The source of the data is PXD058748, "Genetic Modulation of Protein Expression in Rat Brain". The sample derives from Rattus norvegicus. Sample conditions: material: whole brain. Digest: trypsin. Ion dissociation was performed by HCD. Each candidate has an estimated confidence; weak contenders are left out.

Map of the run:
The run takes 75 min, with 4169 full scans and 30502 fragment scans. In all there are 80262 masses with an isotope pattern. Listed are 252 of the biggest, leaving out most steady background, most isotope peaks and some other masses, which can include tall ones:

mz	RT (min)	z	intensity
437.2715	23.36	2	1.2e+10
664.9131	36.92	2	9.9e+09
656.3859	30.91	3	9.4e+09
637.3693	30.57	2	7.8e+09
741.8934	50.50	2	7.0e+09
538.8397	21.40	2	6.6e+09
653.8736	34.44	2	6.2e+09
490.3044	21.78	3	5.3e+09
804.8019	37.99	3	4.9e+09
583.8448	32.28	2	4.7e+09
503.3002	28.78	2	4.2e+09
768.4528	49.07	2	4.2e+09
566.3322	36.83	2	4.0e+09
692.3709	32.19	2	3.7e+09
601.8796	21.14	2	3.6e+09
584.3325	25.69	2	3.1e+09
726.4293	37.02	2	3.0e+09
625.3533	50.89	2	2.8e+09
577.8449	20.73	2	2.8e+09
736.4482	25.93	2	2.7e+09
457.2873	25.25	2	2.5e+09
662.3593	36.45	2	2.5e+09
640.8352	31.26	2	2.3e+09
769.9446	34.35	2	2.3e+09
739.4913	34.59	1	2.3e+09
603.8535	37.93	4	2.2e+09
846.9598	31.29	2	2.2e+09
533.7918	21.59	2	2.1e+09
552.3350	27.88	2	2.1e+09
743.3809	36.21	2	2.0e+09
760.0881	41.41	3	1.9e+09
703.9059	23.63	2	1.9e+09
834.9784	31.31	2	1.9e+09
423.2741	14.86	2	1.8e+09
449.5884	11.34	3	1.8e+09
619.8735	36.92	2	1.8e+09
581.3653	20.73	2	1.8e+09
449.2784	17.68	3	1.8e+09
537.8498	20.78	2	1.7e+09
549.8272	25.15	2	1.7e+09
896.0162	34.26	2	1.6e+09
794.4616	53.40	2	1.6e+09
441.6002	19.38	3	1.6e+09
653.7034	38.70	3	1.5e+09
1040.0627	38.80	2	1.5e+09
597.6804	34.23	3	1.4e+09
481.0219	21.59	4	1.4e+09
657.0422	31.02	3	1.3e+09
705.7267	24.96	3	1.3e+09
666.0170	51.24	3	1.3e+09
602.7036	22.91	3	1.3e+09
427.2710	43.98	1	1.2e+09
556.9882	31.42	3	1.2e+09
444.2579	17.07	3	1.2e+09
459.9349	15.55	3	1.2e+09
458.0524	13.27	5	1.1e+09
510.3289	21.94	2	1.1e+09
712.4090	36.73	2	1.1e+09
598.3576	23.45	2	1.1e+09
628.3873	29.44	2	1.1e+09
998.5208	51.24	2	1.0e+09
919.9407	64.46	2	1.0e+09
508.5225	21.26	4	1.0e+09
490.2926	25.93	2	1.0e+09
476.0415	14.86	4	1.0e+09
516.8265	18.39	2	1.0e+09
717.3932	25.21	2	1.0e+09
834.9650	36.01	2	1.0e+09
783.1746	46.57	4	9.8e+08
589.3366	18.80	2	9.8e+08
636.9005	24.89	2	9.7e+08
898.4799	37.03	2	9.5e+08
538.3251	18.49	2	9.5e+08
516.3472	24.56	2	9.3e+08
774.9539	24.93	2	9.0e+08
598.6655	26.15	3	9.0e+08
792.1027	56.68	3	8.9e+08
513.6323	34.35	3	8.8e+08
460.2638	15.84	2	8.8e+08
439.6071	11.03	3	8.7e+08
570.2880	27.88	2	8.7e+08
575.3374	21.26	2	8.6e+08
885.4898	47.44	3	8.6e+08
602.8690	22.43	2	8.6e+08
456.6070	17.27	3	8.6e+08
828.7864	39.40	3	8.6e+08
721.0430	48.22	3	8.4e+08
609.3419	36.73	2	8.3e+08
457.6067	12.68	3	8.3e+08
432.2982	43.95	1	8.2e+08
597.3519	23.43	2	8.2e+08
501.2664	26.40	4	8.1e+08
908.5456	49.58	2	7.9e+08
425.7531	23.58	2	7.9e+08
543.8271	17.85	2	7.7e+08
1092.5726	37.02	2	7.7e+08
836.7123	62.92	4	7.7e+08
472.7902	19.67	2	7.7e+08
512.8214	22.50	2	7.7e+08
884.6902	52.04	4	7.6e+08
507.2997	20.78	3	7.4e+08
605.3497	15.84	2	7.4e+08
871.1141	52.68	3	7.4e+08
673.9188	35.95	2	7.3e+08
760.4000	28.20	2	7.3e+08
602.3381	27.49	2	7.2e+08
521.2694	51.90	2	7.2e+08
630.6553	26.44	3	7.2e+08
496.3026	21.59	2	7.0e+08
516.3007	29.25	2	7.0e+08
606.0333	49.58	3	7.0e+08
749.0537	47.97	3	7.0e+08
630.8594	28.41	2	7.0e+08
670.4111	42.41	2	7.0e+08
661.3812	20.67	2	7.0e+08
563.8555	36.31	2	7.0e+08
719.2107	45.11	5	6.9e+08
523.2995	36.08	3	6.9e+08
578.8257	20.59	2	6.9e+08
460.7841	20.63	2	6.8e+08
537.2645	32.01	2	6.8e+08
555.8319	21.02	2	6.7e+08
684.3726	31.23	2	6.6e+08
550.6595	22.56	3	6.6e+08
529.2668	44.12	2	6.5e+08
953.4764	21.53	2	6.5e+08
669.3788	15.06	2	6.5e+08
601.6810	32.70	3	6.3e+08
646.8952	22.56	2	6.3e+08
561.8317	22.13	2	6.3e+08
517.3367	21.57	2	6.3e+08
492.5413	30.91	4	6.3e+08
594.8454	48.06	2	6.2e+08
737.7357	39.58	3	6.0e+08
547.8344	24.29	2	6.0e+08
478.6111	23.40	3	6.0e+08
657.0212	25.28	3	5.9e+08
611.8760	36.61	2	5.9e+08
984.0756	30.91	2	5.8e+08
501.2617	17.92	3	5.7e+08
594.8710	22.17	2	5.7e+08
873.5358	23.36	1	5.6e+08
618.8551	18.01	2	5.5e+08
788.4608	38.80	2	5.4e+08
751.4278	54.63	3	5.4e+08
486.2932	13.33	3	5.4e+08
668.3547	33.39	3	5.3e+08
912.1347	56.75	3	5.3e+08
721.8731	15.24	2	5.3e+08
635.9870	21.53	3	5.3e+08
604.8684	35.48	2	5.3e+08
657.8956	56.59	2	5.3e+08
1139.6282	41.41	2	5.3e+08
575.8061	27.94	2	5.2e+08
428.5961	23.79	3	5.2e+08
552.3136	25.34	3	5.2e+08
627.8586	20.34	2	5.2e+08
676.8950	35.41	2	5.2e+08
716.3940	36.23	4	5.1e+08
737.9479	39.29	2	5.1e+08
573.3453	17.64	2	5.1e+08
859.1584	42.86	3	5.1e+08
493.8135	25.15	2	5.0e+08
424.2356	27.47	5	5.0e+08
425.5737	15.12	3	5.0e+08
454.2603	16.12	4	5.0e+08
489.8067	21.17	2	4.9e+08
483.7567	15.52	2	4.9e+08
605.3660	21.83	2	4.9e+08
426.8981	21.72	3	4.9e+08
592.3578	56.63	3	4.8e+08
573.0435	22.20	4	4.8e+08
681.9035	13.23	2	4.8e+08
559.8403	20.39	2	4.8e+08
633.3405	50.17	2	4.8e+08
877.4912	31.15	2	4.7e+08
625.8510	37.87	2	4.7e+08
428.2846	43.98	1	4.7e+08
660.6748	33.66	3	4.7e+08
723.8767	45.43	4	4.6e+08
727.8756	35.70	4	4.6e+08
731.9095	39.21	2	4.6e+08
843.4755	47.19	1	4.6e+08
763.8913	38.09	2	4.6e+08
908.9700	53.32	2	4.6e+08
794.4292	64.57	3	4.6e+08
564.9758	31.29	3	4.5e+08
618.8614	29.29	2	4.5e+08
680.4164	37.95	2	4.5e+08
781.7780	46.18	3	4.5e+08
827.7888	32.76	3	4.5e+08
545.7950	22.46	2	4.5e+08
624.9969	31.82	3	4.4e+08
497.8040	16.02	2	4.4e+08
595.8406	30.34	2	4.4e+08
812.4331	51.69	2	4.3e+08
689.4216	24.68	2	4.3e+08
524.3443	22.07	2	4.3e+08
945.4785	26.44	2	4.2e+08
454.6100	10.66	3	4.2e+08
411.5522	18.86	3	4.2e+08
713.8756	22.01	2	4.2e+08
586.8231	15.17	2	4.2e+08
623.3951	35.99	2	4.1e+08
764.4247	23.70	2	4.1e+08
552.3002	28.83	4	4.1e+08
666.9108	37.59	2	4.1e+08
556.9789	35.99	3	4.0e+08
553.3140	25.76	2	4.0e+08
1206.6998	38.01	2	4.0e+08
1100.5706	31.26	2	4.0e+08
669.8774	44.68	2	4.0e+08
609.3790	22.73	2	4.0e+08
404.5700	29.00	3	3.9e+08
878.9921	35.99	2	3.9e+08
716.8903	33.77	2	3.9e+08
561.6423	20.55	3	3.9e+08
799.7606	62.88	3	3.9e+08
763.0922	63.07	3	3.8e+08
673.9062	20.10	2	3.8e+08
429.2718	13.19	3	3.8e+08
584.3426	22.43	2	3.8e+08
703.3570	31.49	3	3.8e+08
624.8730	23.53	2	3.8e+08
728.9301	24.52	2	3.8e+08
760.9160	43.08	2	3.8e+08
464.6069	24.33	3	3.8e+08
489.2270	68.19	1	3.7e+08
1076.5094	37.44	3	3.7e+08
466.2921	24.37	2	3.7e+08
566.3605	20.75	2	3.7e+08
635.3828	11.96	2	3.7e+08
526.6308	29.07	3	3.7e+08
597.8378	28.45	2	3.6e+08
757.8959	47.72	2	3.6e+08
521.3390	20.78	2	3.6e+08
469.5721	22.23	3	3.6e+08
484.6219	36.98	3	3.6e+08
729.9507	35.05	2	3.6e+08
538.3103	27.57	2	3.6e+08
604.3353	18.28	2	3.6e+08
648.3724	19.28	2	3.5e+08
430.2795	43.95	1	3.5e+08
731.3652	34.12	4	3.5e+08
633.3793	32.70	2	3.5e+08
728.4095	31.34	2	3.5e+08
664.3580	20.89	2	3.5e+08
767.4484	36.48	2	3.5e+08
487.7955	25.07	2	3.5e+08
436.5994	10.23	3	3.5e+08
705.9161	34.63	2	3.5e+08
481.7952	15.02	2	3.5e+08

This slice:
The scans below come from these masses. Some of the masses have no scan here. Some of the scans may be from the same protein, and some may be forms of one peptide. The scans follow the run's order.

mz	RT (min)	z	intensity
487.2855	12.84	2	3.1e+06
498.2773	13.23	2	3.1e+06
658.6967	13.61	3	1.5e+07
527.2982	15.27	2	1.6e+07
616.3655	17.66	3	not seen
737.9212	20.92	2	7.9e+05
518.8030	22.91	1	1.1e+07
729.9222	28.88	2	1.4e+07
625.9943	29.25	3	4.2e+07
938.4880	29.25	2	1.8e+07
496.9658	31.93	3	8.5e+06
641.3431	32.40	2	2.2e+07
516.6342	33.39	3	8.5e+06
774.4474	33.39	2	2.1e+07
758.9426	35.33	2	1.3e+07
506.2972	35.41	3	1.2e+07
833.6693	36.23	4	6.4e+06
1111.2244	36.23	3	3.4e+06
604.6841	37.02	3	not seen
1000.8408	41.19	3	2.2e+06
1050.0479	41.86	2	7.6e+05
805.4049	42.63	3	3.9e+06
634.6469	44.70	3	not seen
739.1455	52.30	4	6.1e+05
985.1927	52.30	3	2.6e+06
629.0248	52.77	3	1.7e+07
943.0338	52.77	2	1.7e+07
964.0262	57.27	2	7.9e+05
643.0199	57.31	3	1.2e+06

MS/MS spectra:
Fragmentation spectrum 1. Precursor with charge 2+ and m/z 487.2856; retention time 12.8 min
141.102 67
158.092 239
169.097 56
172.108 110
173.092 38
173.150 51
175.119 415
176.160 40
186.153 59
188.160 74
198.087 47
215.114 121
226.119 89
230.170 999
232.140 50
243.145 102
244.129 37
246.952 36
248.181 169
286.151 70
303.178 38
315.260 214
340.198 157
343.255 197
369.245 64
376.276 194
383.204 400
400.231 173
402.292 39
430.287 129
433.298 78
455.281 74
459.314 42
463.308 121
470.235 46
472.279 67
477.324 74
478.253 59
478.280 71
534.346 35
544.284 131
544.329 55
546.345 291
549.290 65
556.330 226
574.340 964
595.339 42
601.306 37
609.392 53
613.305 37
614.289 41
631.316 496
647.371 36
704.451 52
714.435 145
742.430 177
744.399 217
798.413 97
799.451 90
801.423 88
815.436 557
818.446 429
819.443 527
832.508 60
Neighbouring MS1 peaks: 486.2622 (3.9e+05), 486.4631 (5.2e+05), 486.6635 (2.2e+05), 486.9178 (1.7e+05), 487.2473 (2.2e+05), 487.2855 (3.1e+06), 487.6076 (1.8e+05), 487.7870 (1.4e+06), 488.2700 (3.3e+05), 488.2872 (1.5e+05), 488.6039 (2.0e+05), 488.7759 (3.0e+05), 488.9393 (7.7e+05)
Peptide call: [+229.1629]-LSGSPAGR
Certainty: secure, 99%
Protein: Cordon-bleu WH2 repeat protein-like 1 (Cobll1, A0ABK0LX00)
Ions assigned: 175.119 y_1 | 232.140 y_2 | 303.178 y_3 | 400.231 y_4 | 544.284 y_6 | 631.316 y_7 | 343.255 b_1 | 430.287 b_2 | 574.340 b_4 | 742.430 b_6 | 799.451 b_7 | 158.092 y_1-NH3 | 215.114 y_2-NH3 | 286.151 y_3-NH3 | 383.204 y_4-NH3 | 470.235 y_5-NH3 | 613.305 y_7-H2O | 614.289 y_7-NH3 | 556.330 b_4-H2O | 315.260 a_1 | 402.292 a_2 | 459.314 a_3 | 546.345 a_4 | 714.435 a_6 | 478.280 precursor-H2O++ | 141.102 int. PA-CO | 169.097 int. PA | 226.119 int. PAG | 230.170 whole tag

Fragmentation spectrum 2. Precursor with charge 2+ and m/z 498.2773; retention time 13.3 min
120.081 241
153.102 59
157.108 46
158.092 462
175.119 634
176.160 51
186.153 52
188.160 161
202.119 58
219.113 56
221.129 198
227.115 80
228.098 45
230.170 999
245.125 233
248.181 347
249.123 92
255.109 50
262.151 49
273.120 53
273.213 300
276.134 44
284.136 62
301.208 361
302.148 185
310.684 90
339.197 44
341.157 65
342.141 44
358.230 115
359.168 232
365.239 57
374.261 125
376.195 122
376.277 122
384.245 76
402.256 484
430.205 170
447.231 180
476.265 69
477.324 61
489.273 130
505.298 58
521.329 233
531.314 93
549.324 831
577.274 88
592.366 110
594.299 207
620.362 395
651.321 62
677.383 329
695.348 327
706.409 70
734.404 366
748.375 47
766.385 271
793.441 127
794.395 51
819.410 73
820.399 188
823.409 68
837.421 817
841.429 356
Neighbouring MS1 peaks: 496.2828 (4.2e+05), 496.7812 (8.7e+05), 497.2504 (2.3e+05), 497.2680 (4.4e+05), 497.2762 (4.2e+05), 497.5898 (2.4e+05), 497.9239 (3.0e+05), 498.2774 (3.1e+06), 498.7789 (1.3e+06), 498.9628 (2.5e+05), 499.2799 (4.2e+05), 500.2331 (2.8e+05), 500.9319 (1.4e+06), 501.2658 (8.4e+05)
Peptide call: [+229.1629]-ATFAGGSR
Certainty: secure, 99%
Protein: Furry-like protein (Fry, C0IXW6)
Ions assigned: 175.119 y_1 | 262.151 y_2 | 376.195 y_4 | 447.231 y_5 | 594.299 y_6 | 695.348 y_7 | 301.208 b_1 | 402.256 b_2 | 549.324 b_3 | 620.362 b_4 | 677.383 b_5 | 734.404 b_6 | 157.108 y_1-H2O | 158.092 y_1-NH3 | 245.125 y_2-NH3 | 302.148 y_3-NH3 | 359.168 y_4-NH3 | 430.205 y_5-NH3 | 577.274 y_6-NH3 | 384.245 b_2-H2O | 531.314 b_3-H2O | 273.213 a_1 | 374.261 a_2 | 521.329 a_3 | 592.366 a_4 | 706.409 a_6 | 489.273 precursor-H2O++ | 219.113 int. FA | 221.129 int. TF-CO | 249.123 int. TF | 273.120 int. AGGS | 276.134 int. FAG | 120.081 immonium F | 230.170 whole tag

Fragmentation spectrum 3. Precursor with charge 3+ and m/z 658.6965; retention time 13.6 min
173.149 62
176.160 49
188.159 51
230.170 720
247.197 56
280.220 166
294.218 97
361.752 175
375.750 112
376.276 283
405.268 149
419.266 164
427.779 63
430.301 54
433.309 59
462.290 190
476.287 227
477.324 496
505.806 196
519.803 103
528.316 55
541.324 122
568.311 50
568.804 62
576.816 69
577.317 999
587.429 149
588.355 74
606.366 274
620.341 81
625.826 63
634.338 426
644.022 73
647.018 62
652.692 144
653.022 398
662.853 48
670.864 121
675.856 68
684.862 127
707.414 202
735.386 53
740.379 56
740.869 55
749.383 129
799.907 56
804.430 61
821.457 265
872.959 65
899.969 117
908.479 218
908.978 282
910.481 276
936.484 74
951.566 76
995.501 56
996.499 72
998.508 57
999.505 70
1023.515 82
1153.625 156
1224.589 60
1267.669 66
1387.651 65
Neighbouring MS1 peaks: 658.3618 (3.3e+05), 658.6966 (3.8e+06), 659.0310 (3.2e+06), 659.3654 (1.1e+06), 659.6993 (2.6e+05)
Peptide call: [+229.1629]-K[+229.1629]YSNSDNTETK[+229.1629]
Certainty: secure, 99%
Protein: G protein-coupled receptor 158 (Gpr158, A0A0A0MY13)
Ions assigned: 376.276 y_1 | 477.324 y_2 | 606.366 y_3 | 707.414 y_4 | 821.457 y_5 | 936.484 y_6 | 1023.515 y_7 | 1224.589 y_9 | 1387.651 y_10 | 587.429 b_1 | 294.218 b_1++ | 375.750 b_2++ | 419.266 b_3++ | 951.566 b_4 | 476.287 b_4++ | 519.803 b_5++ | 1153.625 b_6 | 577.317 b_6++ | 1267.669 b_7 | 634.338 b_7++ | 684.862 b_8++ | 749.383 b_9++ | 799.907 b_10++ | 588.355 y_3-H2O | 804.430 y_5-NH3 | 568.311 b_6-H2O++ | 568.804 b_6-NH3++ | 625.826 b_7-NH3++ | 675.856 b_8-H2O++ | 740.379 b_9-H2O++ | 740.869 b_9-NH3++ | 652.692 precursor-H2O+++ | 653.022 precursor-NH3+++ | 230.170 whole tag

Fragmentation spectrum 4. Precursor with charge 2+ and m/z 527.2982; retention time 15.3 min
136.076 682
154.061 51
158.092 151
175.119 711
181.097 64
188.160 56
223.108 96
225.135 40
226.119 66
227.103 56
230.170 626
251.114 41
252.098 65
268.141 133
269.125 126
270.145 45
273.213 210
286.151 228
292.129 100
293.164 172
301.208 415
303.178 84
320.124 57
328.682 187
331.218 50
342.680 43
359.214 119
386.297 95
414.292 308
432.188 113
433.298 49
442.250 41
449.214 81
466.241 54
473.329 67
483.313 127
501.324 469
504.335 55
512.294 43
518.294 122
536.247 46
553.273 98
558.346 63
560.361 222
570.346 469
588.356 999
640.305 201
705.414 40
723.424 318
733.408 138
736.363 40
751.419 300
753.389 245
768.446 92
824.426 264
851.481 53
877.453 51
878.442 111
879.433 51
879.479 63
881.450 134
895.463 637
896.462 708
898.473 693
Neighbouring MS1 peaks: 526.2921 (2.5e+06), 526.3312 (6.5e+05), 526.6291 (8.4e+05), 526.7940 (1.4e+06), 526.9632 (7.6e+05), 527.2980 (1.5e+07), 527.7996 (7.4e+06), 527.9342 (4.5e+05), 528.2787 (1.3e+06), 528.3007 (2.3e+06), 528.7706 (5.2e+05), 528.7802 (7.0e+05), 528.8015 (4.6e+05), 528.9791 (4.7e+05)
Peptide call: [+229.1629]-ALSSYQR
Certainty: secure, 99%
Protein: Afamin (Afm, P36953)
Ions assigned: 175.119 y_1 | 303.178 y_2 | 466.241 y_3 | 553.273 y_4 | 640.305 y_5 | 753.389 y_6 | 301.208 b_1 | 414.292 b_2 | 501.324 b_3 | 588.356 b_4 | 751.419 b_5 | 879.479 b_6 | 158.092 y_1-NH3 | 286.151 y_2-NH3 | 449.214 y_3-NH3 | 536.247 y_4-NH3 | 736.363 y_6-NH3 | 483.313 b_3-H2O | 570.346 b_4-H2O | 733.408 b_5-H2O | 273.213 a_1 | 386.297 a_2 | 473.329 a_3 | 560.361 a_4 | 723.424 a_5 | 851.481 a_6 | 518.294 precursor-H2O++ | 292.129 int. YQ | 136.076 immonium Y | 230.170 whole tag

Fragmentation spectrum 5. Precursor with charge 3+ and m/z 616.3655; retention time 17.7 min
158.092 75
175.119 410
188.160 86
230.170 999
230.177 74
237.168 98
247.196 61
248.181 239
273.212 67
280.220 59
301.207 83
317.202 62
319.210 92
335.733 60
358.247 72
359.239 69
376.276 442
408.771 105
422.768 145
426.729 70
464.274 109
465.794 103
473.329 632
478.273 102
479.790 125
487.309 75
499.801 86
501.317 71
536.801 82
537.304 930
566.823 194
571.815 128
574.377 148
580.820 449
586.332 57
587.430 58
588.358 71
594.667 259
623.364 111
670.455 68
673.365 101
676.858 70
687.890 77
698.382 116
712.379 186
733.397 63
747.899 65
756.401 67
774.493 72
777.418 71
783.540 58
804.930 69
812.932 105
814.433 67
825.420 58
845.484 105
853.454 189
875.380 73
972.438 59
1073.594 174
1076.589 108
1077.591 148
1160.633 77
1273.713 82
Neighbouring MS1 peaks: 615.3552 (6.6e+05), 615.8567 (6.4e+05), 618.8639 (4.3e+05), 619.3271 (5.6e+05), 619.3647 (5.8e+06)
Peptide call: [+229.1629]-K[+229.1629]AGENDSITPK[+229.1629]
Certainty: secure, 99%
Protein: THUMP domain containing 2 (Thumpd2, A0A0G2KA02)
Ions assigned: 376.276 y_1 | 473.329 y_2 | 237.168 y_2++ | 574.377 y_3 | 774.493 y_5 | 587.430 b_1 | 358.247 b_3++ | 422.768 b_4++ | 479.790 b_5++ | 1073.594 b_6 | 537.304 b_6++ | 1160.633 b_7 | 580.820 b_7++ | 1273.713 b_8 | 687.890 b_9++ | 571.815 b_7-H2O++ | 230.170 whole tag

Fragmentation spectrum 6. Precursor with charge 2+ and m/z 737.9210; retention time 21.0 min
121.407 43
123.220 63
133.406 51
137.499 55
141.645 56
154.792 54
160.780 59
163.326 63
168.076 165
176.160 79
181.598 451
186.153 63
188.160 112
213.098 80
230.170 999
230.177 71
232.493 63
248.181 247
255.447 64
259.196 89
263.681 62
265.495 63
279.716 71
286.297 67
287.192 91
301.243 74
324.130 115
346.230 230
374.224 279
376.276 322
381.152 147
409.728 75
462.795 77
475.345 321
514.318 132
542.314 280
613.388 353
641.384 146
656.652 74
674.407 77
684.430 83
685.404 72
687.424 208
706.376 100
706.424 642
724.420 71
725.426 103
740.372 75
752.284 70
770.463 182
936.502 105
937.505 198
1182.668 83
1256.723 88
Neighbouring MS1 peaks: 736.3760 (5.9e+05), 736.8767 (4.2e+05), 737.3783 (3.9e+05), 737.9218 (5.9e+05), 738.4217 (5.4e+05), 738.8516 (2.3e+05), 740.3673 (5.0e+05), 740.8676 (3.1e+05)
Peptide call: [+229.1629]-GSPAVM[+15.9949]PDVK[+229.1629]
Certainty: secure, 99%
Protein: Tudor domain-containing protein 7 (Tdrd7, Q9R1R4)
Ions assigned: 376.276 y_1 | 475.345 y_2 | 687.424 y_4 | 287.192 b_1 | 374.224 b_2 | 542.314 b_4 | 641.384 b_5 | 770.463 y_5-CH4SO | 724.420 b_6-CH4SO | 936.502 b_8-CH4SO | 259.196 a_1 | 346.230 a_2 | 514.318 a_4 | 613.388 a_5 | 230.170 whole tag

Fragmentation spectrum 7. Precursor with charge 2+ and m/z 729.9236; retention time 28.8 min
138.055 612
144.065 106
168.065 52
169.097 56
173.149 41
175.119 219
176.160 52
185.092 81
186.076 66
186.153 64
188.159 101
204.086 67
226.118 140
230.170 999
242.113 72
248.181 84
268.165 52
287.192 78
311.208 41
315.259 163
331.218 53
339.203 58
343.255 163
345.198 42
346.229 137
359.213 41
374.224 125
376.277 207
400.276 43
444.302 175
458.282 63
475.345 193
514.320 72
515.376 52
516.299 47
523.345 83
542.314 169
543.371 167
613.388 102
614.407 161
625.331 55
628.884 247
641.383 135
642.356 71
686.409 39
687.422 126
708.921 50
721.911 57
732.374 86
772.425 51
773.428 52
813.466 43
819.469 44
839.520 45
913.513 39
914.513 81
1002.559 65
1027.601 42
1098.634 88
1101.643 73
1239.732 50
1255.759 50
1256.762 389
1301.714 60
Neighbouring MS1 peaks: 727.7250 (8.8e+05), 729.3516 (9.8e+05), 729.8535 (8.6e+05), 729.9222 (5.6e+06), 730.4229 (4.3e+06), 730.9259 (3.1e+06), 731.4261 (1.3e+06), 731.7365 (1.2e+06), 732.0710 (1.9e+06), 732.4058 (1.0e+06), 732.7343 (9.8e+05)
Against scan 6, the neutral mass is about 15.99 Da lighter. The peaks in common include that scan's b_1, b_2, b_4, b_5, y_1, y_2 and y_4.
Peptide call: [+229.1629]-GSPAVMPDVK[+229.1629]
Certainty: secure, 99%
Protein: Tudor domain-containing protein 7 (Tdrd7, Q9R1R4)
Ions assigned: 376.277 y_1 | 475.345 y_2 | 687.422 y_4 | 287.192 b_1 | 374.224 b_2 | 542.314 b_4 | 641.383 b_5 | 772.425 b_6 | 346.229 a_2 | 514.320 a_4 | 613.388 a_5 | 230.170 whole tag

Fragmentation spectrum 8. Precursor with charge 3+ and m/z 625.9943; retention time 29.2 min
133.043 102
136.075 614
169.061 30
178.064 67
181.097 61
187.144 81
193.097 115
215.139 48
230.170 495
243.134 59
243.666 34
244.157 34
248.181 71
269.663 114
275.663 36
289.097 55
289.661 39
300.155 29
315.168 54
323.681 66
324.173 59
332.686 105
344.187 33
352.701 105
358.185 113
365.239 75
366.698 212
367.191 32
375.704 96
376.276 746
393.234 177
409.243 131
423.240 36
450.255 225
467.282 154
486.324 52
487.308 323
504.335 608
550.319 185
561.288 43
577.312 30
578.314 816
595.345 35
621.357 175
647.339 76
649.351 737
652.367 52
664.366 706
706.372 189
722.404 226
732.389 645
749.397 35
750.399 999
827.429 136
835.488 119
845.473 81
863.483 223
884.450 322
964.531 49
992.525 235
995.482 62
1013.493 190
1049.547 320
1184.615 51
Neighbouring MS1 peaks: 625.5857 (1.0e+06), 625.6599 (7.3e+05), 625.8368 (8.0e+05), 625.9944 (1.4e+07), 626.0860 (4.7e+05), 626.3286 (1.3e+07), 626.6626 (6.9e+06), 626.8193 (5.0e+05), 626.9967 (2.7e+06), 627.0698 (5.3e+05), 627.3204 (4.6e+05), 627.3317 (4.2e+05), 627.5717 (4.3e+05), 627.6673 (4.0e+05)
Peptide call: [+229.1629]-YGQATIEGYC[+57.0215]QK[+229.1629]
Certainty: secure, 99%
Protein: Phosphoacetylglucosamine mutase (Pgm3, A6I1U8)
Ions assigned: 376.276 y_1 | 504.335 y_2 | 664.366 y_3 | 332.686 y_3++ | 827.429 y_4 | 884.450 y_5 | 1013.493 y_6 | 393.234 b_1 | 450.255 b_2 | 578.314 b_3 | 649.351 b_4 | 750.399 b_5 | 863.483 b_6 | 992.525 b_7 | 1049.547 b_8 | 486.324 y_2-H2O | 487.308 y_2-NH3 | 244.157 y_2-NH3++ | 647.339 y_3-NH3 | 324.173 y_3-NH3++ | 995.482 y_6-H2O | 561.288 b_3-NH3 | 732.389 b_5-H2O | 845.473 b_6-H2O | 365.239 a_1 | 550.319 a_3 | 621.357 a_4 | 722.404 a_5 | 835.488 a_6 | 964.531 a_7 | 187.144 int. TI-CO | 215.139 int. TI | 243.134 int. IE | 289.097 int. C[+57.0215]Q | 300.155 int. IEG | 133.043 immonium C(cam) | 136.075 immonium Y | 230.170 whole tag

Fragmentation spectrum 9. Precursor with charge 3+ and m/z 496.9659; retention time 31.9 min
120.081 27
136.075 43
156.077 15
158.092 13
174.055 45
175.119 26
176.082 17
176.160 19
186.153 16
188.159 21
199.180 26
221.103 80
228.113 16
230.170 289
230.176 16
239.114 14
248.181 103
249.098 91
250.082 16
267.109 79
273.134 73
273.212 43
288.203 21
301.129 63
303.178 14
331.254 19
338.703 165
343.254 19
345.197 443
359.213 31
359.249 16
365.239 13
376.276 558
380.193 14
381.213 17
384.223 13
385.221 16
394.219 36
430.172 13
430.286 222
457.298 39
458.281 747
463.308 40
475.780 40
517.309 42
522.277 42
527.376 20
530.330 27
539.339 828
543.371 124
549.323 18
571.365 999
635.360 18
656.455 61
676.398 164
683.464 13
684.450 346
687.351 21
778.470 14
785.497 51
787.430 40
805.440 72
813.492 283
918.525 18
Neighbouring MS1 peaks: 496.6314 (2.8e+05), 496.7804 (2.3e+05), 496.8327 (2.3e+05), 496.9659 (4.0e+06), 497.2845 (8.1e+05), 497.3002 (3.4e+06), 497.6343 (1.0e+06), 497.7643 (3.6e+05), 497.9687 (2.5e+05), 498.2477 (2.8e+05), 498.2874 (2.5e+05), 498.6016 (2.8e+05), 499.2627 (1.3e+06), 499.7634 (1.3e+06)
Peptide call: [+229.1629]-DILIEHYK[+229.1629]
Certainty: secure, 99%
Protein: Protein polybromo-1 (rCG_42310, A6KG07)
Ions assigned: 376.276 y_1 | 539.339 y_2 | 676.398 y_3 | 338.703 y_3++ | 805.440 y_4 | 918.525 y_5 | 345.197 b_1 | 458.281 b_2 | 571.365 b_3 | 684.450 b_4 | 813.492 b_5 | 475.780 b_6++ | 359.249 y_1-NH3 | 787.430 y_4-H2O | 394.219 y_4-H2O++ | 430.286 a_2 | 543.371 a_3 | 656.455 a_4 | 785.497 a_5 | 239.114 int. EH-CO | 249.098 int. EH-H2O | 267.109 int. EH | 273.134 int. HY-CO | 301.129 int. HY | 380.193 int. IEH | 430.172 int. EHY | 136.075 immonium Y | 230.170 whole tag

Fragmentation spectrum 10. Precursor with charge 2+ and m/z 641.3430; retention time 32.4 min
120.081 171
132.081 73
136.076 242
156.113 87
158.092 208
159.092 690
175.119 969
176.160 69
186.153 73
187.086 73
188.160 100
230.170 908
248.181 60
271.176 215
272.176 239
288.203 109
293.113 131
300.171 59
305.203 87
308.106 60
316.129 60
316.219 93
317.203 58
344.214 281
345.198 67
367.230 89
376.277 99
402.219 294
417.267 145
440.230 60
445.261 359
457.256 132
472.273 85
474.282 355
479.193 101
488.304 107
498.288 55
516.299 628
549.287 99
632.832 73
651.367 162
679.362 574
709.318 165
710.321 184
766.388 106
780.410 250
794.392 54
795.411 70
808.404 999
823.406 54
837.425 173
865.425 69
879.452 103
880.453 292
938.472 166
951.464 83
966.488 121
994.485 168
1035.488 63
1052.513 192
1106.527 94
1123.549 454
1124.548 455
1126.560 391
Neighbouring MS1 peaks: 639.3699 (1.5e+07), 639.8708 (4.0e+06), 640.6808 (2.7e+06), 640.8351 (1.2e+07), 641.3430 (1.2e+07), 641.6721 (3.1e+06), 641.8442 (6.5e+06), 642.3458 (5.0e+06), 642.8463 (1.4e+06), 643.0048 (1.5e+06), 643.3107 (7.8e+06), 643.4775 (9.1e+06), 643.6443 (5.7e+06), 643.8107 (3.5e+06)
Peptide call: [+229.1629]-NTAYEWIR
Certainty: secure, 99%
Protein: Family with sequence similarity 114, member A2 (Fam114a2, A0ABK0LAK6)
Ions assigned: 175.119 y_1 | 288.203 y_2 | 474.282 y_3 | 766.388 y_5 | 837.425 y_6 | 938.472 y_7 | 344.214 b_1 | 445.261 b_2 | 516.299 b_3 | 679.362 b_4 | 808.404 b_5 | 994.485 b_6 | 158.092 y_1-NH3 | 271.176 y_2-NH3 | 457.256 y_3-NH3 | 498.288 b_3-H2O | 316.219 a_1 | 417.267 a_2 | 488.304 a_3 | 651.367 a_4 | 780.410 a_5 | 966.488 a_6 | 632.832 precursor-NH3++ | 272.176 int. WI-CO | 293.113 int. YE | 300.171 int. WI | 316.129 int. EW | 479.193 int. YEW | 136.076 immonium Y | 159.092 immonium W | 230.170 whole tag

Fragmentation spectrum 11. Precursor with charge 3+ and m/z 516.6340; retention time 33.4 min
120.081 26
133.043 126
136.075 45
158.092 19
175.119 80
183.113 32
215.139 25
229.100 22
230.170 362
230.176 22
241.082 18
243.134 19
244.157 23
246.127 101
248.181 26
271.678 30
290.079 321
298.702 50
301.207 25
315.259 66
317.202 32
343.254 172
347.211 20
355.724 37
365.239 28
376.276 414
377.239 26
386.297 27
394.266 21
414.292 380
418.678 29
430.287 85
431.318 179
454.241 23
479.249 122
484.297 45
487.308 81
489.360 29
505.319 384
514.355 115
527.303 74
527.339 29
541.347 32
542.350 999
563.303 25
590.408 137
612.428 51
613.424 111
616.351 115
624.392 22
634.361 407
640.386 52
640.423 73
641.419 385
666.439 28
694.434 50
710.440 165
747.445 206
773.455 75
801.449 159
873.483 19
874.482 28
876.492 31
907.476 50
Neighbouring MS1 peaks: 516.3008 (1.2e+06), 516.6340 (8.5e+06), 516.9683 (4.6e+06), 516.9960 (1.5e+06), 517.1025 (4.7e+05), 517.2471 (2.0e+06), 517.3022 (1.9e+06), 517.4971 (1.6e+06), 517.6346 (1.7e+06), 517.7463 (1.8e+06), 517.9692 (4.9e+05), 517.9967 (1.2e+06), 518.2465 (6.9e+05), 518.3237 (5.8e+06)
Peptide call: [+229.1629]-IAQVC[+57.0215]LEEK[+229.1629]
Certainty: secure, 99%
Protein: Furry-like protein (Fry, C0IXW6)
Ions assigned: 376.276 y_1 | 505.319 y_2 | 634.361 y_3 | 747.445 y_4 | 907.476 y_5 | 454.241 y_5++ | 343.254 b_1 | 414.292 b_2 | 542.350 b_3 | 641.419 b_4 | 801.449 b_5 | 487.308 y_2-H2O | 244.157 y_2-H2O++ | 616.351 y_3-H2O | 624.392 b_4-NH3 | 315.259 a_1 | 386.297 a_2 | 514.355 a_3 | 613.424 a_4 | 773.455 a_5 | 215.139 int. LE-CO | 243.134 int. LE | 133.043 immonium C(cam) | 230.170 whole tag

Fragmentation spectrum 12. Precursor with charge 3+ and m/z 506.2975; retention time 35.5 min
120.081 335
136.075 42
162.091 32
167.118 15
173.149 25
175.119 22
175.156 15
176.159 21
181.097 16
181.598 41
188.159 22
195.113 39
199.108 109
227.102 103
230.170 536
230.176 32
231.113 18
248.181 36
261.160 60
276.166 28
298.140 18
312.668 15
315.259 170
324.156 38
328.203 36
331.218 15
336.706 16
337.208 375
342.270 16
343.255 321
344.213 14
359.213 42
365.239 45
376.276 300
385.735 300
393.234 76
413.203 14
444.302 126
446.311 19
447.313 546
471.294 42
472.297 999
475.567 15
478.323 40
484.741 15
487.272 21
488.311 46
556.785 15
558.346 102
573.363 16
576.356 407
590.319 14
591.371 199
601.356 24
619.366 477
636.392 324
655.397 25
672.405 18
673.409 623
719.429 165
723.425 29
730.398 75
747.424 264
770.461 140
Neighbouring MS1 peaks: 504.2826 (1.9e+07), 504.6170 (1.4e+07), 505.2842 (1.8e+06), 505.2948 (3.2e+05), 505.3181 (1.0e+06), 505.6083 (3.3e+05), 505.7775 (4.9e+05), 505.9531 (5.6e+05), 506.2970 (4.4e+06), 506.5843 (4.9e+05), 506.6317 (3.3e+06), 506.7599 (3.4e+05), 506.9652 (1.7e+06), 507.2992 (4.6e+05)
Peptide call: [+229.1629]-IEFQPPEAK[+229.1629]
Certainty: secure, 99%
Protein: (E3-independent) E2 ubiquitin-conjugating enzyme (Ube2o, A0A8I6A0W6)
Ions assigned: 376.276 y_1 | 447.313 y_2 | 576.356 y_3 | 673.409 y_4 | 337.208 y_4++ | 770.461 y_5 | 385.735 y_5++ | 343.255 b_1 | 472.297 b_2 | 619.366 b_3 | 747.424 b_4 | 558.346 y_3-H2O | 655.397 y_4-H2O | 328.203 y_4-H2O++ | 601.356 b_3-H2O | 730.398 b_4-NH3 | 315.259 a_1 | 444.302 a_2 | 591.371 a_3 | 719.429 a_4 | 167.118 int. PP-CO | 195.113 int. PP | 199.108 int. PE-CO | 227.102 int. PE | 298.140 int. PEA | 324.156 int. PPE | 120.081 immonium F | 230.170 whole tag

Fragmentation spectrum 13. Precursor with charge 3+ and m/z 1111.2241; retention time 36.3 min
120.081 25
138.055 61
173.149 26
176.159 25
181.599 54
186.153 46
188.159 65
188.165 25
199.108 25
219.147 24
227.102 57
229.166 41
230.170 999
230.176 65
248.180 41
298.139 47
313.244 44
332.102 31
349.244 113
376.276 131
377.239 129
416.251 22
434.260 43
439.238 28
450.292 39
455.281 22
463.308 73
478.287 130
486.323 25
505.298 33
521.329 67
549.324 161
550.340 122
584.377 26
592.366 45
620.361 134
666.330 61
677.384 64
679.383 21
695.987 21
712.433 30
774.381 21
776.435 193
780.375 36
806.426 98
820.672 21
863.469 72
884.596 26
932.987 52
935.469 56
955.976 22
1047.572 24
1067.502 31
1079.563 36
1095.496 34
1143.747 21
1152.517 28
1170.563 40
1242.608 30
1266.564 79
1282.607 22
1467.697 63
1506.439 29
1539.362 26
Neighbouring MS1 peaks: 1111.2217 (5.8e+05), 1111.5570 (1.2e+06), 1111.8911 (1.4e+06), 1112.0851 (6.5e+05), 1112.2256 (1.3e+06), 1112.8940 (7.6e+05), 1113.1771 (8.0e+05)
Peptide call: [+229.1629]-FTAAGEEC[+57.0215]GNIQK[+229.1629]PEAC[+57.0215]FSPESSK[+229.1629]
Certainty: secure, 99%
Protein: Afamin (Afm, P36953)
Ions assigned: 376.276 y_1 | 463.308 y_2 | 550.340 y_3 | 679.383 y_4 | 776.435 y_5 | 863.469 y_6 | 1170.563 y_8 | 1467.697 y_11 | 377.239 b_1 | 478.287 b_2 | 549.324 b_3 | 620.361 b_4 | 677.384 b_5 | 806.426 b_6 | 935.469 b_7 | 1095.496 b_8 | 1152.517 b_9 | 1266.564 b_10 | 932.987 b_13++ | 349.244 a_1 | 450.292 a_2 | 521.329 a_3 | 592.366 a_4 | 1067.502 a_8 | 199.108 int. PE-CO | 227.102 int. PE | 298.139 int. PEA | 332.102 int. C[+57.0215]GN | 486.323 int. QK[+229.1629] | 120.081 immonium F | 230.170 whole tag

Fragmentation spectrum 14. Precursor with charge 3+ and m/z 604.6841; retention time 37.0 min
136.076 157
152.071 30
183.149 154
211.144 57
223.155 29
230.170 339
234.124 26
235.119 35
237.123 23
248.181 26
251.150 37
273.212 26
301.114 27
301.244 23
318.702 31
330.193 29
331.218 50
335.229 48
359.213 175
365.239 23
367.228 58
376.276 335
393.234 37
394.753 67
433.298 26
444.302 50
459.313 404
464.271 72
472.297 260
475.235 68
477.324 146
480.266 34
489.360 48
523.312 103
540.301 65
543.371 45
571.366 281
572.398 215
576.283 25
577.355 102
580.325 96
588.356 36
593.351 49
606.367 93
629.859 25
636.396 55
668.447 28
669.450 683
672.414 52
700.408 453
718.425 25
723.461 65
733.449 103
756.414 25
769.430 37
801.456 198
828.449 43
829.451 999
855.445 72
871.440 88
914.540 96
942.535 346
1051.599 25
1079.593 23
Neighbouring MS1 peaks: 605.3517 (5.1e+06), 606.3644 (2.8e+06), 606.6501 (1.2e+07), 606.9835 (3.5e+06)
Peptide call: [+229.1629]-ELVEELHPLM[+15.9949]K[+229.1629]
Certainty: secure, 99%
Protein: Furry-like protein (Fry, C0IXW6)
Ions assigned: 376.276 y_1 | 523.312 y_2 | 636.396 y_3 | 318.702 y_3++ | 733.449 y_4 | 367.228 y_4++ | 359.213 b_1 | 472.297 b_2 | 571.366 b_3 | 700.408 b_4 | 829.451 b_5 | 942.535 b_6 | 1079.593 b_7 | 540.301 b_7++ | 459.313 y_2-CH4SO | 572.398 y_3-CH4SO | 669.450 y_4-CH4SO | 335.229 y_4-CH4SO++ | 331.218 a_1 | 444.302 a_2 | 543.371 a_3 | 672.414 a_4 | 801.456 a_5 | 914.540 a_6 | 1051.599 a_7 | 183.149 int. PL-CO | 211.144 int. PL | 223.155 int. LH-CO | 235.119 int. HP | 251.150 int. LH | 230.170 whole tag

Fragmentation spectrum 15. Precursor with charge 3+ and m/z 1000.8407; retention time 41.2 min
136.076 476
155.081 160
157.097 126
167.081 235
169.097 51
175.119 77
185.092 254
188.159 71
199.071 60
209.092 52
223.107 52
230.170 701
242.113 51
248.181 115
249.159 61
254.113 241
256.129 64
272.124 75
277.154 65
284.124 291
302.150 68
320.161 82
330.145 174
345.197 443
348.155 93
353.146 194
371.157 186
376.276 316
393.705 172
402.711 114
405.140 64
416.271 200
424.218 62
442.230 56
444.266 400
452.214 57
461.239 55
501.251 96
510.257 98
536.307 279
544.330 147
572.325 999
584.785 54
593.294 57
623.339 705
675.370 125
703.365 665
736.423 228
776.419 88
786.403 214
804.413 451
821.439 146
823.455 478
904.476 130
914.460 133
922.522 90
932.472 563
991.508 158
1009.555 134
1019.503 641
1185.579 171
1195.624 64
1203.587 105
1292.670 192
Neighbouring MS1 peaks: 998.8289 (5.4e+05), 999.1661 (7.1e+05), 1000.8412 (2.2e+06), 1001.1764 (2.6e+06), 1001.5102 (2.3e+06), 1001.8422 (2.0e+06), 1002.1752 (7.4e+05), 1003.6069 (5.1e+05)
Peptide call: [+229.1629]-DVQMTQSPSYLAASPGESVSISC[+57.0215]K[+229.1629]
Certainty: secure, 99%
Protein: Ig kappa chain V region S211 (P01681)
Ions assigned: 376.276 y_1 | 536.307 y_2 | 623.339 y_3 | 736.423 y_4 | 823.455 y_5 | 922.522 y_6 | 1009.555 y_7 | 1195.624 y_9 | 1292.670 y_10 | 991.508 y_17++ | 345.197 b_1 | 444.266 b_2 | 572.325 b_3 | 703.365 b_4 | 804.413 b_5 | 932.472 b_6 | 1019.503 b_7 | 1203.587 b_9 | 786.403 b_5-H2O | 914.460 b_6-H2O | 1185.579 b_9-H2O | 416.271 a_2 | 544.330 a_3 | 675.370 a_4 | 776.419 a_5 | 904.476 a_6 | 155.081 int. PG | 157.097 int. SP-CO | 167.081 int. SP-H2O | 185.092 int. SP | 242.113 int. SPG | 249.159 int. YL-CO | 254.113 int. SPS-H2O | 256.129 int. ASP | 272.124 int. SPS | 277.154 int. YL | 284.124 int. PGE | 330.145 int. PSY-H2O | 348.155 int. PSY | 371.157 int. SPGE | 461.239 int. PSYL | 136.076 immonium Y | 230.170 whole tag

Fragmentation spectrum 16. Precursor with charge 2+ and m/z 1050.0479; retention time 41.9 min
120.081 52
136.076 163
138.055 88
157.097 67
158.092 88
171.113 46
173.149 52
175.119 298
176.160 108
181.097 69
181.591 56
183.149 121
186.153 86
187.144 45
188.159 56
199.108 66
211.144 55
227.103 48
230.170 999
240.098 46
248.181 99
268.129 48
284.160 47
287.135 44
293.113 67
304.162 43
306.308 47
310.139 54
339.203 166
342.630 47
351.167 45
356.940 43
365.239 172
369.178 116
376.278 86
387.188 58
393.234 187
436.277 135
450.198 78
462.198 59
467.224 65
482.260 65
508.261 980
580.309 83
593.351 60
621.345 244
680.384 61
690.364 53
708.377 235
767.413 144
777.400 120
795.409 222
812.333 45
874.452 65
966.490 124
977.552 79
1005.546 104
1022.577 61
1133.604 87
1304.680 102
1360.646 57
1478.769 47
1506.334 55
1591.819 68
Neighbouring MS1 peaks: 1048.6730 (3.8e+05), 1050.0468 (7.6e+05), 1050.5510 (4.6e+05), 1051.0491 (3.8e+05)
Peptide call: [+229.1629]-YDLSSPIQPTSTLYER
Certainty: secure, 99%
Protein: Transmembrane protein 214 (Tmem214, A1L1L2)
Ions assigned: 175.119 y_1 | 304.162 y_2 | 467.224 y_3 | 580.309 y_4 | 966.490 y_8 | 1304.680 y_11 | 393.234 b_1 | 508.261 b_2 | 621.345 b_3 | 708.377 b_4 | 795.409 b_5 | 1005.546 b_7 | 1133.604 b_8 | 158.092 y_1-NH3 | 287.135 y_2-NH3 | 450.198 y_3-NH3 | 690.364 b_4-H2O | 777.400 b_5-H2O | 874.452 b_6-H2O | 365.239 a_1 | 593.351 a_3 | 680.384 a_4 | 767.413 a_5 | 977.552 a_7 | 171.113 int. PT-CO | 181.097 int. PT-H2O | 183.149 int. PI-CO | 199.108 int. PT | 211.144 int. PI | 293.113 int. YE | 339.203 int. PIQ | 387.188 int. PTST | 136.076 immonium Y | 230.170 whole tag

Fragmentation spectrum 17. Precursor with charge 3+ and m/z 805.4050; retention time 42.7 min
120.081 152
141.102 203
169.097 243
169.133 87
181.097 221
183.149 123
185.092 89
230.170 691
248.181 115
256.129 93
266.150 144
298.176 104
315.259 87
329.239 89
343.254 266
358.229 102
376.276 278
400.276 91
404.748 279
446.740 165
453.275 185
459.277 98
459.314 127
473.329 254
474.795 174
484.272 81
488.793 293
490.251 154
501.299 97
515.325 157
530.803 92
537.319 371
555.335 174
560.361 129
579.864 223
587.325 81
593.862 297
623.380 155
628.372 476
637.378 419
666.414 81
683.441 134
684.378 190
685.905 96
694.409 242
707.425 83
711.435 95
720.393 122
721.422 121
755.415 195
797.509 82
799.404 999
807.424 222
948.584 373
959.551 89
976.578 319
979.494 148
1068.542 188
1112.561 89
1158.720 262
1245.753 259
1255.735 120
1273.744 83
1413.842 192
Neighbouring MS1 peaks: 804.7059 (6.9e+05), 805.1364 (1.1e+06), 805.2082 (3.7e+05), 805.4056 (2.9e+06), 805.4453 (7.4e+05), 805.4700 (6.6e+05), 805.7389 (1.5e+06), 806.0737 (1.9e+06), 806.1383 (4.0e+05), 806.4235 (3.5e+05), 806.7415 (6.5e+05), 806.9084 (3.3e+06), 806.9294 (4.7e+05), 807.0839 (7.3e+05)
Peptide call: [+229.1629]-LPDEDPTAVAGTFSC[+57.0215]TM[+15.9949]K[+229.1629]
Certainty: probable, 90%
Protein: Coatomer subunit gamma (Copg2, A0ABK0L4I3)
Ions assigned: 376.276 y_1 | 343.254 b_1 | 555.335 b_3 | 684.378 b_4 | 799.404 b_5 | 1068.542 b_8 | 459.314 y_2-CH4SO | 560.361 y_3-CH4SO | 720.393 y_4-CH4SO | 807.424 y_5-CH4SO | 1112.561 y_8-CH4SO | 537.319 b_3-H2O | 979.494 b_7-H2O | 315.259 a_1 | 120.081 immonium F | 230.170 whole tag

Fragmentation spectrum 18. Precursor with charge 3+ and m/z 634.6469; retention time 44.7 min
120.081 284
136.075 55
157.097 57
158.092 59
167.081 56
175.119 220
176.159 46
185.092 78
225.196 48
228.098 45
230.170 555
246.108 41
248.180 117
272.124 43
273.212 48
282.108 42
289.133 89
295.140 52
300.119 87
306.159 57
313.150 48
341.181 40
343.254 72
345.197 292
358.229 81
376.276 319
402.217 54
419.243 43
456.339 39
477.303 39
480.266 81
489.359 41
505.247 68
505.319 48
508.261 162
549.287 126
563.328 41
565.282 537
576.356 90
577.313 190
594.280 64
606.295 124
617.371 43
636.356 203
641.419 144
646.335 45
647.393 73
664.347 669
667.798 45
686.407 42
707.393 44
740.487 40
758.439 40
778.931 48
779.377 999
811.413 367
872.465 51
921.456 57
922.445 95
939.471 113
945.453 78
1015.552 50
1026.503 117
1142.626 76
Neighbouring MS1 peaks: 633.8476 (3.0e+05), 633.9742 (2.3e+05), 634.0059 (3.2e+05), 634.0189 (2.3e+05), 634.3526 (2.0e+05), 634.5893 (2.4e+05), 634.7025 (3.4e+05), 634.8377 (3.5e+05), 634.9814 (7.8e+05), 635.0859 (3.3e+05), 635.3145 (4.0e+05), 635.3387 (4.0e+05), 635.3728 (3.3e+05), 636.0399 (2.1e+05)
Peptide call: [+229.1629]-DYGVDPSQFSGTLMR
Certainty: secure, 99%
Protein: Protein phosphatase (Pptc7, A6J1A7)
Ions assigned: 175.119 y_1 | 306.159 y_2 | 419.243 y_3 | 577.313 y_5 | 811.413 y_7 | 939.471 y_8 | 1026.503 y_9 | 345.197 b_1 | 508.261 b_2 | 565.282 b_3 | 664.347 b_4 | 779.377 b_5 | 158.092 y_1-NH3 | 289.133 y_2-NH3 | 402.217 y_3-NH3 | 921.456 y_8-H2O | 922.445 y_8-NH3 | 505.247 y_9-NH3++ | 646.335 b_4-H2O | 945.453 b_7-H2O | 480.266 a_2 | 636.356 a_4 | 157.097 int. GV | 167.081 int. PS-H2O | 185.092 int. PS | 228.098 int. SGT-H2O | 246.108 int. SGT | 272.124 int. GVD | 282.108 int. DPS-H2O | 295.140 int. PSQ-H2O | 300.119 int. DPS | 313.150 int. PSQ | 120.081 immonium F | 136.075 immonium Y | 230.170 whole tag
Probable co-eluting peptide: [+229.1629]-LLGQVSAEDLAAEK[+229.1629], 3+, precursor 634.70. Ions: 376.276 y_1 | 456.339 b_2 | 505.319 y_2 | 576.356 y_3 | 641.419 b_4 | 647.393 y_4 | 740.487 b_5 | 1142.626 b_9

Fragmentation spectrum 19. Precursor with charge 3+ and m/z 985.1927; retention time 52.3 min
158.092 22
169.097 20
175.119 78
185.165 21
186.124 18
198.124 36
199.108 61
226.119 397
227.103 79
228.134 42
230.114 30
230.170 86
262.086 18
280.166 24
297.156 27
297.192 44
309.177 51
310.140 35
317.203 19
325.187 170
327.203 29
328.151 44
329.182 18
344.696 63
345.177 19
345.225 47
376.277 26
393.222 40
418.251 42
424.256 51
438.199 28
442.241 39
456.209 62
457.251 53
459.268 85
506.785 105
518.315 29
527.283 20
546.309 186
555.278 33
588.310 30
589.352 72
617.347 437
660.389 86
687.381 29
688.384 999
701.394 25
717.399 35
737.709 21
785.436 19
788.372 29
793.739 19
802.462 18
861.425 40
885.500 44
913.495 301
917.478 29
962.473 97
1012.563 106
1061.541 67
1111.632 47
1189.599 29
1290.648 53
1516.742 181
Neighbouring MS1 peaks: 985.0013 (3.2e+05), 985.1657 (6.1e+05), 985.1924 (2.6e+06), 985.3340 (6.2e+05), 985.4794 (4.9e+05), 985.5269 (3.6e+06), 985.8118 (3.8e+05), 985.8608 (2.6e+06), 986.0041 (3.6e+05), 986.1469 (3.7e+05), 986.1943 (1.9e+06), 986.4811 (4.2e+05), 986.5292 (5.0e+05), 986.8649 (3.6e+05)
Peptide call: [+229.1629]-STQAAPQVVLNVPETQVTC[+57.0215]LENGLR
Certainty: secure, 99%
Protein: Mitochondrial-processing peptidase subunit beta (Pmpcb, Q03346)
Ions assigned: 175.119 y_1 | 345.225 y_3 | 459.268 y_4 | 588.310 y_5 | 701.394 y_6 | 861.425 y_7 | 962.473 y_8 | 1061.541 y_9 | 1189.599 y_10 | 1290.648 y_11 | 1516.742 y_13 | 317.203 b_1 | 418.251 b_2 | 546.309 b_3 | 617.347 b_4 | 688.384 b_5 | 785.436 b_6 | 913.495 b_7 | 1012.563 b_8 | 1111.632 b_9 | 158.092 y_1-NH3 | 442.241 y_4-NH3 | 518.315 a_3 | 589.352 a_4 | 660.389 a_5 | 885.500 a_7 | 169.097 int. AP | 198.124 int. PQ-CO | 199.108 int. PE-CO | 226.119 int. PQ | 227.103 int. PE | 228.134 int. QV | 230.114 int. TQ | 262.086 int. TC[+57.0215] | 297.156 int. APQ | 310.140 int. PET-H2O | 325.187 int. PQV | 327.203 int. QVV | 328.151 int. PET | 329.182 int. TQV | 424.256 int. PQVV | 456.209 int. PETQ | 555.278 int. PETQV | 230.170 whole tag

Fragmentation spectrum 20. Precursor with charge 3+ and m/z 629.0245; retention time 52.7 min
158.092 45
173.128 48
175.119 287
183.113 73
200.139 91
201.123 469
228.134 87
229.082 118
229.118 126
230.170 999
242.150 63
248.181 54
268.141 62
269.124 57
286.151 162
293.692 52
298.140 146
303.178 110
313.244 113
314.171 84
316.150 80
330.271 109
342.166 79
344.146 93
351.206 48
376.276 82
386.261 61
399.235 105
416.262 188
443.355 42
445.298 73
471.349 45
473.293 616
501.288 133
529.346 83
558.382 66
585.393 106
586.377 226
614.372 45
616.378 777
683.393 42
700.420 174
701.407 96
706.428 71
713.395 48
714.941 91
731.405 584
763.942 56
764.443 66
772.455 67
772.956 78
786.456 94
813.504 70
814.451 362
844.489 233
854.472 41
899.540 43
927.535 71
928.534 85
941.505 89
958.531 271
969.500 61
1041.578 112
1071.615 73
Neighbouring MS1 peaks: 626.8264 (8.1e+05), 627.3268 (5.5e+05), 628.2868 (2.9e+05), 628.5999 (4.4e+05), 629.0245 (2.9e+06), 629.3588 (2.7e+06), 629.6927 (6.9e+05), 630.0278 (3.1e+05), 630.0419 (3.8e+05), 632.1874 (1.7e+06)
Peptide call: [+42.0106]-ADIDK[+229.1629]LNIDSIIQR
Certainty: secure, 99%
Protein: Serine/threonine-protein phosphatase PP1-gamma catalytic subunit (Ppp1cc, P63088)
Ions assigned: 175.119 y_1 | 303.178 y_2 | 416.262 y_3 | 529.346 y_4 | 616.378 y_5 | 731.405 y_6 | 844.489 y_7 | 958.531 y_8 | 1071.615 y_9 | 714.941 y_10++ | 772.455 y_11++ | 229.082 b_2 | 342.166 b_3 | 814.451 b_5 | 927.535 b_6 | 1041.578 b_7 | 158.092 y_1-NH3 | 286.151 y_2-NH3 | 399.235 y_3-NH3 | 713.395 y_6-H2O | 941.505 y_8-NH3 | 706.428 y_10-NH3++ | 763.942 y_11-NH3++ | 314.171 a_3 | 786.456 a_5 | 899.540 a_6 | 173.128 int. SI-CO | 183.113 int. SI-H2O | 200.139 int. LN-CO | 201.123 int. SI | 228.134 int. LN | 229.118 int. DI | 242.150 int. IQ | 298.140 int. IDS-H2O | 316.150 int. IDS | 344.146 int. DID | 443.355 int. K[+229.1629]L-CO | 445.298 int. DK[+229.1629]-CO | 471.349 int. K[+229.1629]L | 473.293 int. DK[+229.1629] | 585.393 int. K[+229.1629]LN | 586.377 int. IDK[+229.1629] | 700.420 int. DK[+229.1629]LN | 701.407 int. DIDK[+229.1629] | 230.170 whole tag | 764.443 y_11-NH3++ isotope | 772.956 y_11++ isotope

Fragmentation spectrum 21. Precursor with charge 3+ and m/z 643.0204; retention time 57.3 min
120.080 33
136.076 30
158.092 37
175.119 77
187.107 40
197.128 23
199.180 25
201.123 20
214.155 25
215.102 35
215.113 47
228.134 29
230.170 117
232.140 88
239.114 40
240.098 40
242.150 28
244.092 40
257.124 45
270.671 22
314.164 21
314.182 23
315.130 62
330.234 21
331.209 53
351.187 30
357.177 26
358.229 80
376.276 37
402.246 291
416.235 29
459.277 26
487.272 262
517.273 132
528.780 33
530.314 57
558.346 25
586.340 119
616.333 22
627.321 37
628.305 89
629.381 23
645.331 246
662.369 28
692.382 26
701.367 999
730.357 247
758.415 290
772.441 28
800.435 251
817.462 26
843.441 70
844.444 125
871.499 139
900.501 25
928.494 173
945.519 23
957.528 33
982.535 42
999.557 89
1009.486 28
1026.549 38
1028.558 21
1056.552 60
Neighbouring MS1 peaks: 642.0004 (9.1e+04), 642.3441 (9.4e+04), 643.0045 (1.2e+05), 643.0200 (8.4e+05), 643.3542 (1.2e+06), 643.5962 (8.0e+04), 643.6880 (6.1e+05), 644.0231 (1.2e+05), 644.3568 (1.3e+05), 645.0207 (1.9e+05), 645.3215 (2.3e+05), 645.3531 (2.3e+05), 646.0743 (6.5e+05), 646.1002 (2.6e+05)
Peptide call: [+229.1629]-QEVDVQQLIQDAVGR
Certainty: secure, 99%
Protein: Gasdermin E (Gsdme, F1MAG0)
Ions assigned: 175.119 y_1 | 232.140 y_2 | 331.209 y_3 | 402.246 y_4 | 517.273 y_5 | 645.331 y_6 | 758.415 y_7 | 871.499 y_8 | 999.557 y_9 | 358.229 b_1 | 487.272 b_2 | 586.340 b_3 | 701.367 b_4 | 800.435 b_5 | 928.494 b_6 | 1056.552 b_7 | 158.092 y_1-NH3 | 215.113 y_2-NH3 | 314.182 y_3-NH3 | 627.321 y_6-H2O | 628.305 y_6-NH3 | 314.164 y_6-H2O++ | 982.535 y_9-NH3 | 330.234 a_1 | 459.277 a_2 | 558.346 a_3 | 772.441 a_5 | 900.501 a_6 | 1028.558 a_7 | 187.107 int. VD-CO | 214.155 int. QL-CO | 215.102 int. VD | 228.134 int. VQ | 242.150 int. QL | 244.092 int. QD | 257.124 int. QQ | 315.130 int. QDA | 357.177 int. IQD | 230.170 whole tag

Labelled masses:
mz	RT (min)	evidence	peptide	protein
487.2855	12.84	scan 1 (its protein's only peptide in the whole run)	[+229.1629]-LSGSPAGR	Cobll1 (rests on one peptide)
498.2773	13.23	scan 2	[+229.1629]-ATFAGGSR	Fry
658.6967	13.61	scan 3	[+229.1629]-K[+229.1629]YSNSDNTETK[+229.1629]	Gpr158
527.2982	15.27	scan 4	[+229.1629]-ALSSYQR	Afm
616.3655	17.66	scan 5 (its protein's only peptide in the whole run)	[+229.1629]-K[+229.1629]AGENDSITPK[+229.1629]	Thumpd2 (rests on one peptide)
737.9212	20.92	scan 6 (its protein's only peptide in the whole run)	[+229.1629]-GSPAVM[+15.9949]PDVK[+229.1629]	Tdrd7 (rests on one peptide)
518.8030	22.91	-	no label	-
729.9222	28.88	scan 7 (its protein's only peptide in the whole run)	[+229.1629]-GSPAVMPDVK[+229.1629]	Tdrd7 (rests on one peptide)
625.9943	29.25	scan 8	[+229.1629]-YGQATIEGYC[+57.0215]QK[+229.1629]	Pgm3
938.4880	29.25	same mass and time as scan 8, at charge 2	[+229.1629]-YGQATIEGYC[+57.0215]QK[+229.1629]	Pgm3
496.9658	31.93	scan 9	[+229.1629]-DILIEHYK[+229.1629]	Protein polybromo-1 (A6KG07)
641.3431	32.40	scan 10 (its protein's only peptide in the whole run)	[+229.1629]-NTAYEWIR	Fam114a2 (rests on one peptide)
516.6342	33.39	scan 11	[+229.1629]-IAQVC[+57.0215]LEEK[+229.1629]	Fry
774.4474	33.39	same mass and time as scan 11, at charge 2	[+229.1629]-IAQVC[+57.0215]LEEK[+229.1629]	Fry
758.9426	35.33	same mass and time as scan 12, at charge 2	[+229.1629]-IEFQPPEAK[+229.1629]	Ube2o
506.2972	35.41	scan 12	[+229.1629]-IEFQPPEAK[+229.1629]	Ube2o
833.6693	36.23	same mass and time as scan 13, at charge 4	[+229.1629]-FTAAGEEC[+57.0215]GNIQK[+229.1629]PEAC[+57.0215]FSPESSK[+229.1629]	Afm
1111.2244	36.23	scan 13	[+229.1629]-FTAAGEEC[+57.0215]GNIQK[+229.1629]PEAC[+57.0215]FSPESSK[+229.1629]	Afm
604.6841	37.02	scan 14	[+229.1629]-ELVEELHPLM[+15.9949]K[+229.1629]	Fry
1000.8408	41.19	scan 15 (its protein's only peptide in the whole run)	[+229.1629]-DVQMTQSPSYLAASPGESVSISC[+57.0215]K[+229.1629]	Ig kappa chain V region S211 (P01681) (rests on one peptide)
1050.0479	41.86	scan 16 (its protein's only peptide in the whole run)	[+229.1629]-YDLSSPIQPTSTLYER	Tmem214 (rests on one peptide)
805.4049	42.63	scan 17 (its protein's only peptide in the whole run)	[+229.1629]-LPDEDPTAVAGTFSC[+57.0215]TM[+15.9949]K[+229.1629]	Copg2 (rests on one peptide)
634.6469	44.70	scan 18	[+229.1629]-DYGVDPSQFSGTLMR	Pptc7
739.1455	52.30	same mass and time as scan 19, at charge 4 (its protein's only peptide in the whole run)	[+229.1629]-STQAAPQVVLNVPETQVTC[+57.0215]LENGLR	Pmpcb (rests on one peptide)
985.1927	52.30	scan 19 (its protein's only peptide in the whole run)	[+229.1629]-STQAAPQVVLNVPETQVTC[+57.0215]LENGLR	Pmpcb (rests on one peptide)
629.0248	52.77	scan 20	[+42.0106]-ADIDK[+229.1629]LNIDSIIQR	Ppp1cc
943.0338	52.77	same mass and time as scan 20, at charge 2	[+42.0106]-ADIDK[+229.1629]LNIDSIIQR	Ppp1cc
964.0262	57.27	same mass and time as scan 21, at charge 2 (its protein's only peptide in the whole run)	[+229.1629]-QEVDVQQLIQDAVGR	Gsdme (rests on one peptide)
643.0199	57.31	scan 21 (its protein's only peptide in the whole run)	[+229.1629]-QEVDVQQLIQDAVGR	Gsdme (rests on one peptide)

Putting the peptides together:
- Scans 2, 11 and 14: 3 peptides of Furry-like protein (Fry, C0IXW6). These scans cover residues 999-1009, 2169-2177 and 2800-2807 of its 3011 residues.
- Scans 4 and 13: 2 peptides of Afamin (Afm, P36953). These scans cover residues 215-221 and 573-596 of its 608 residues.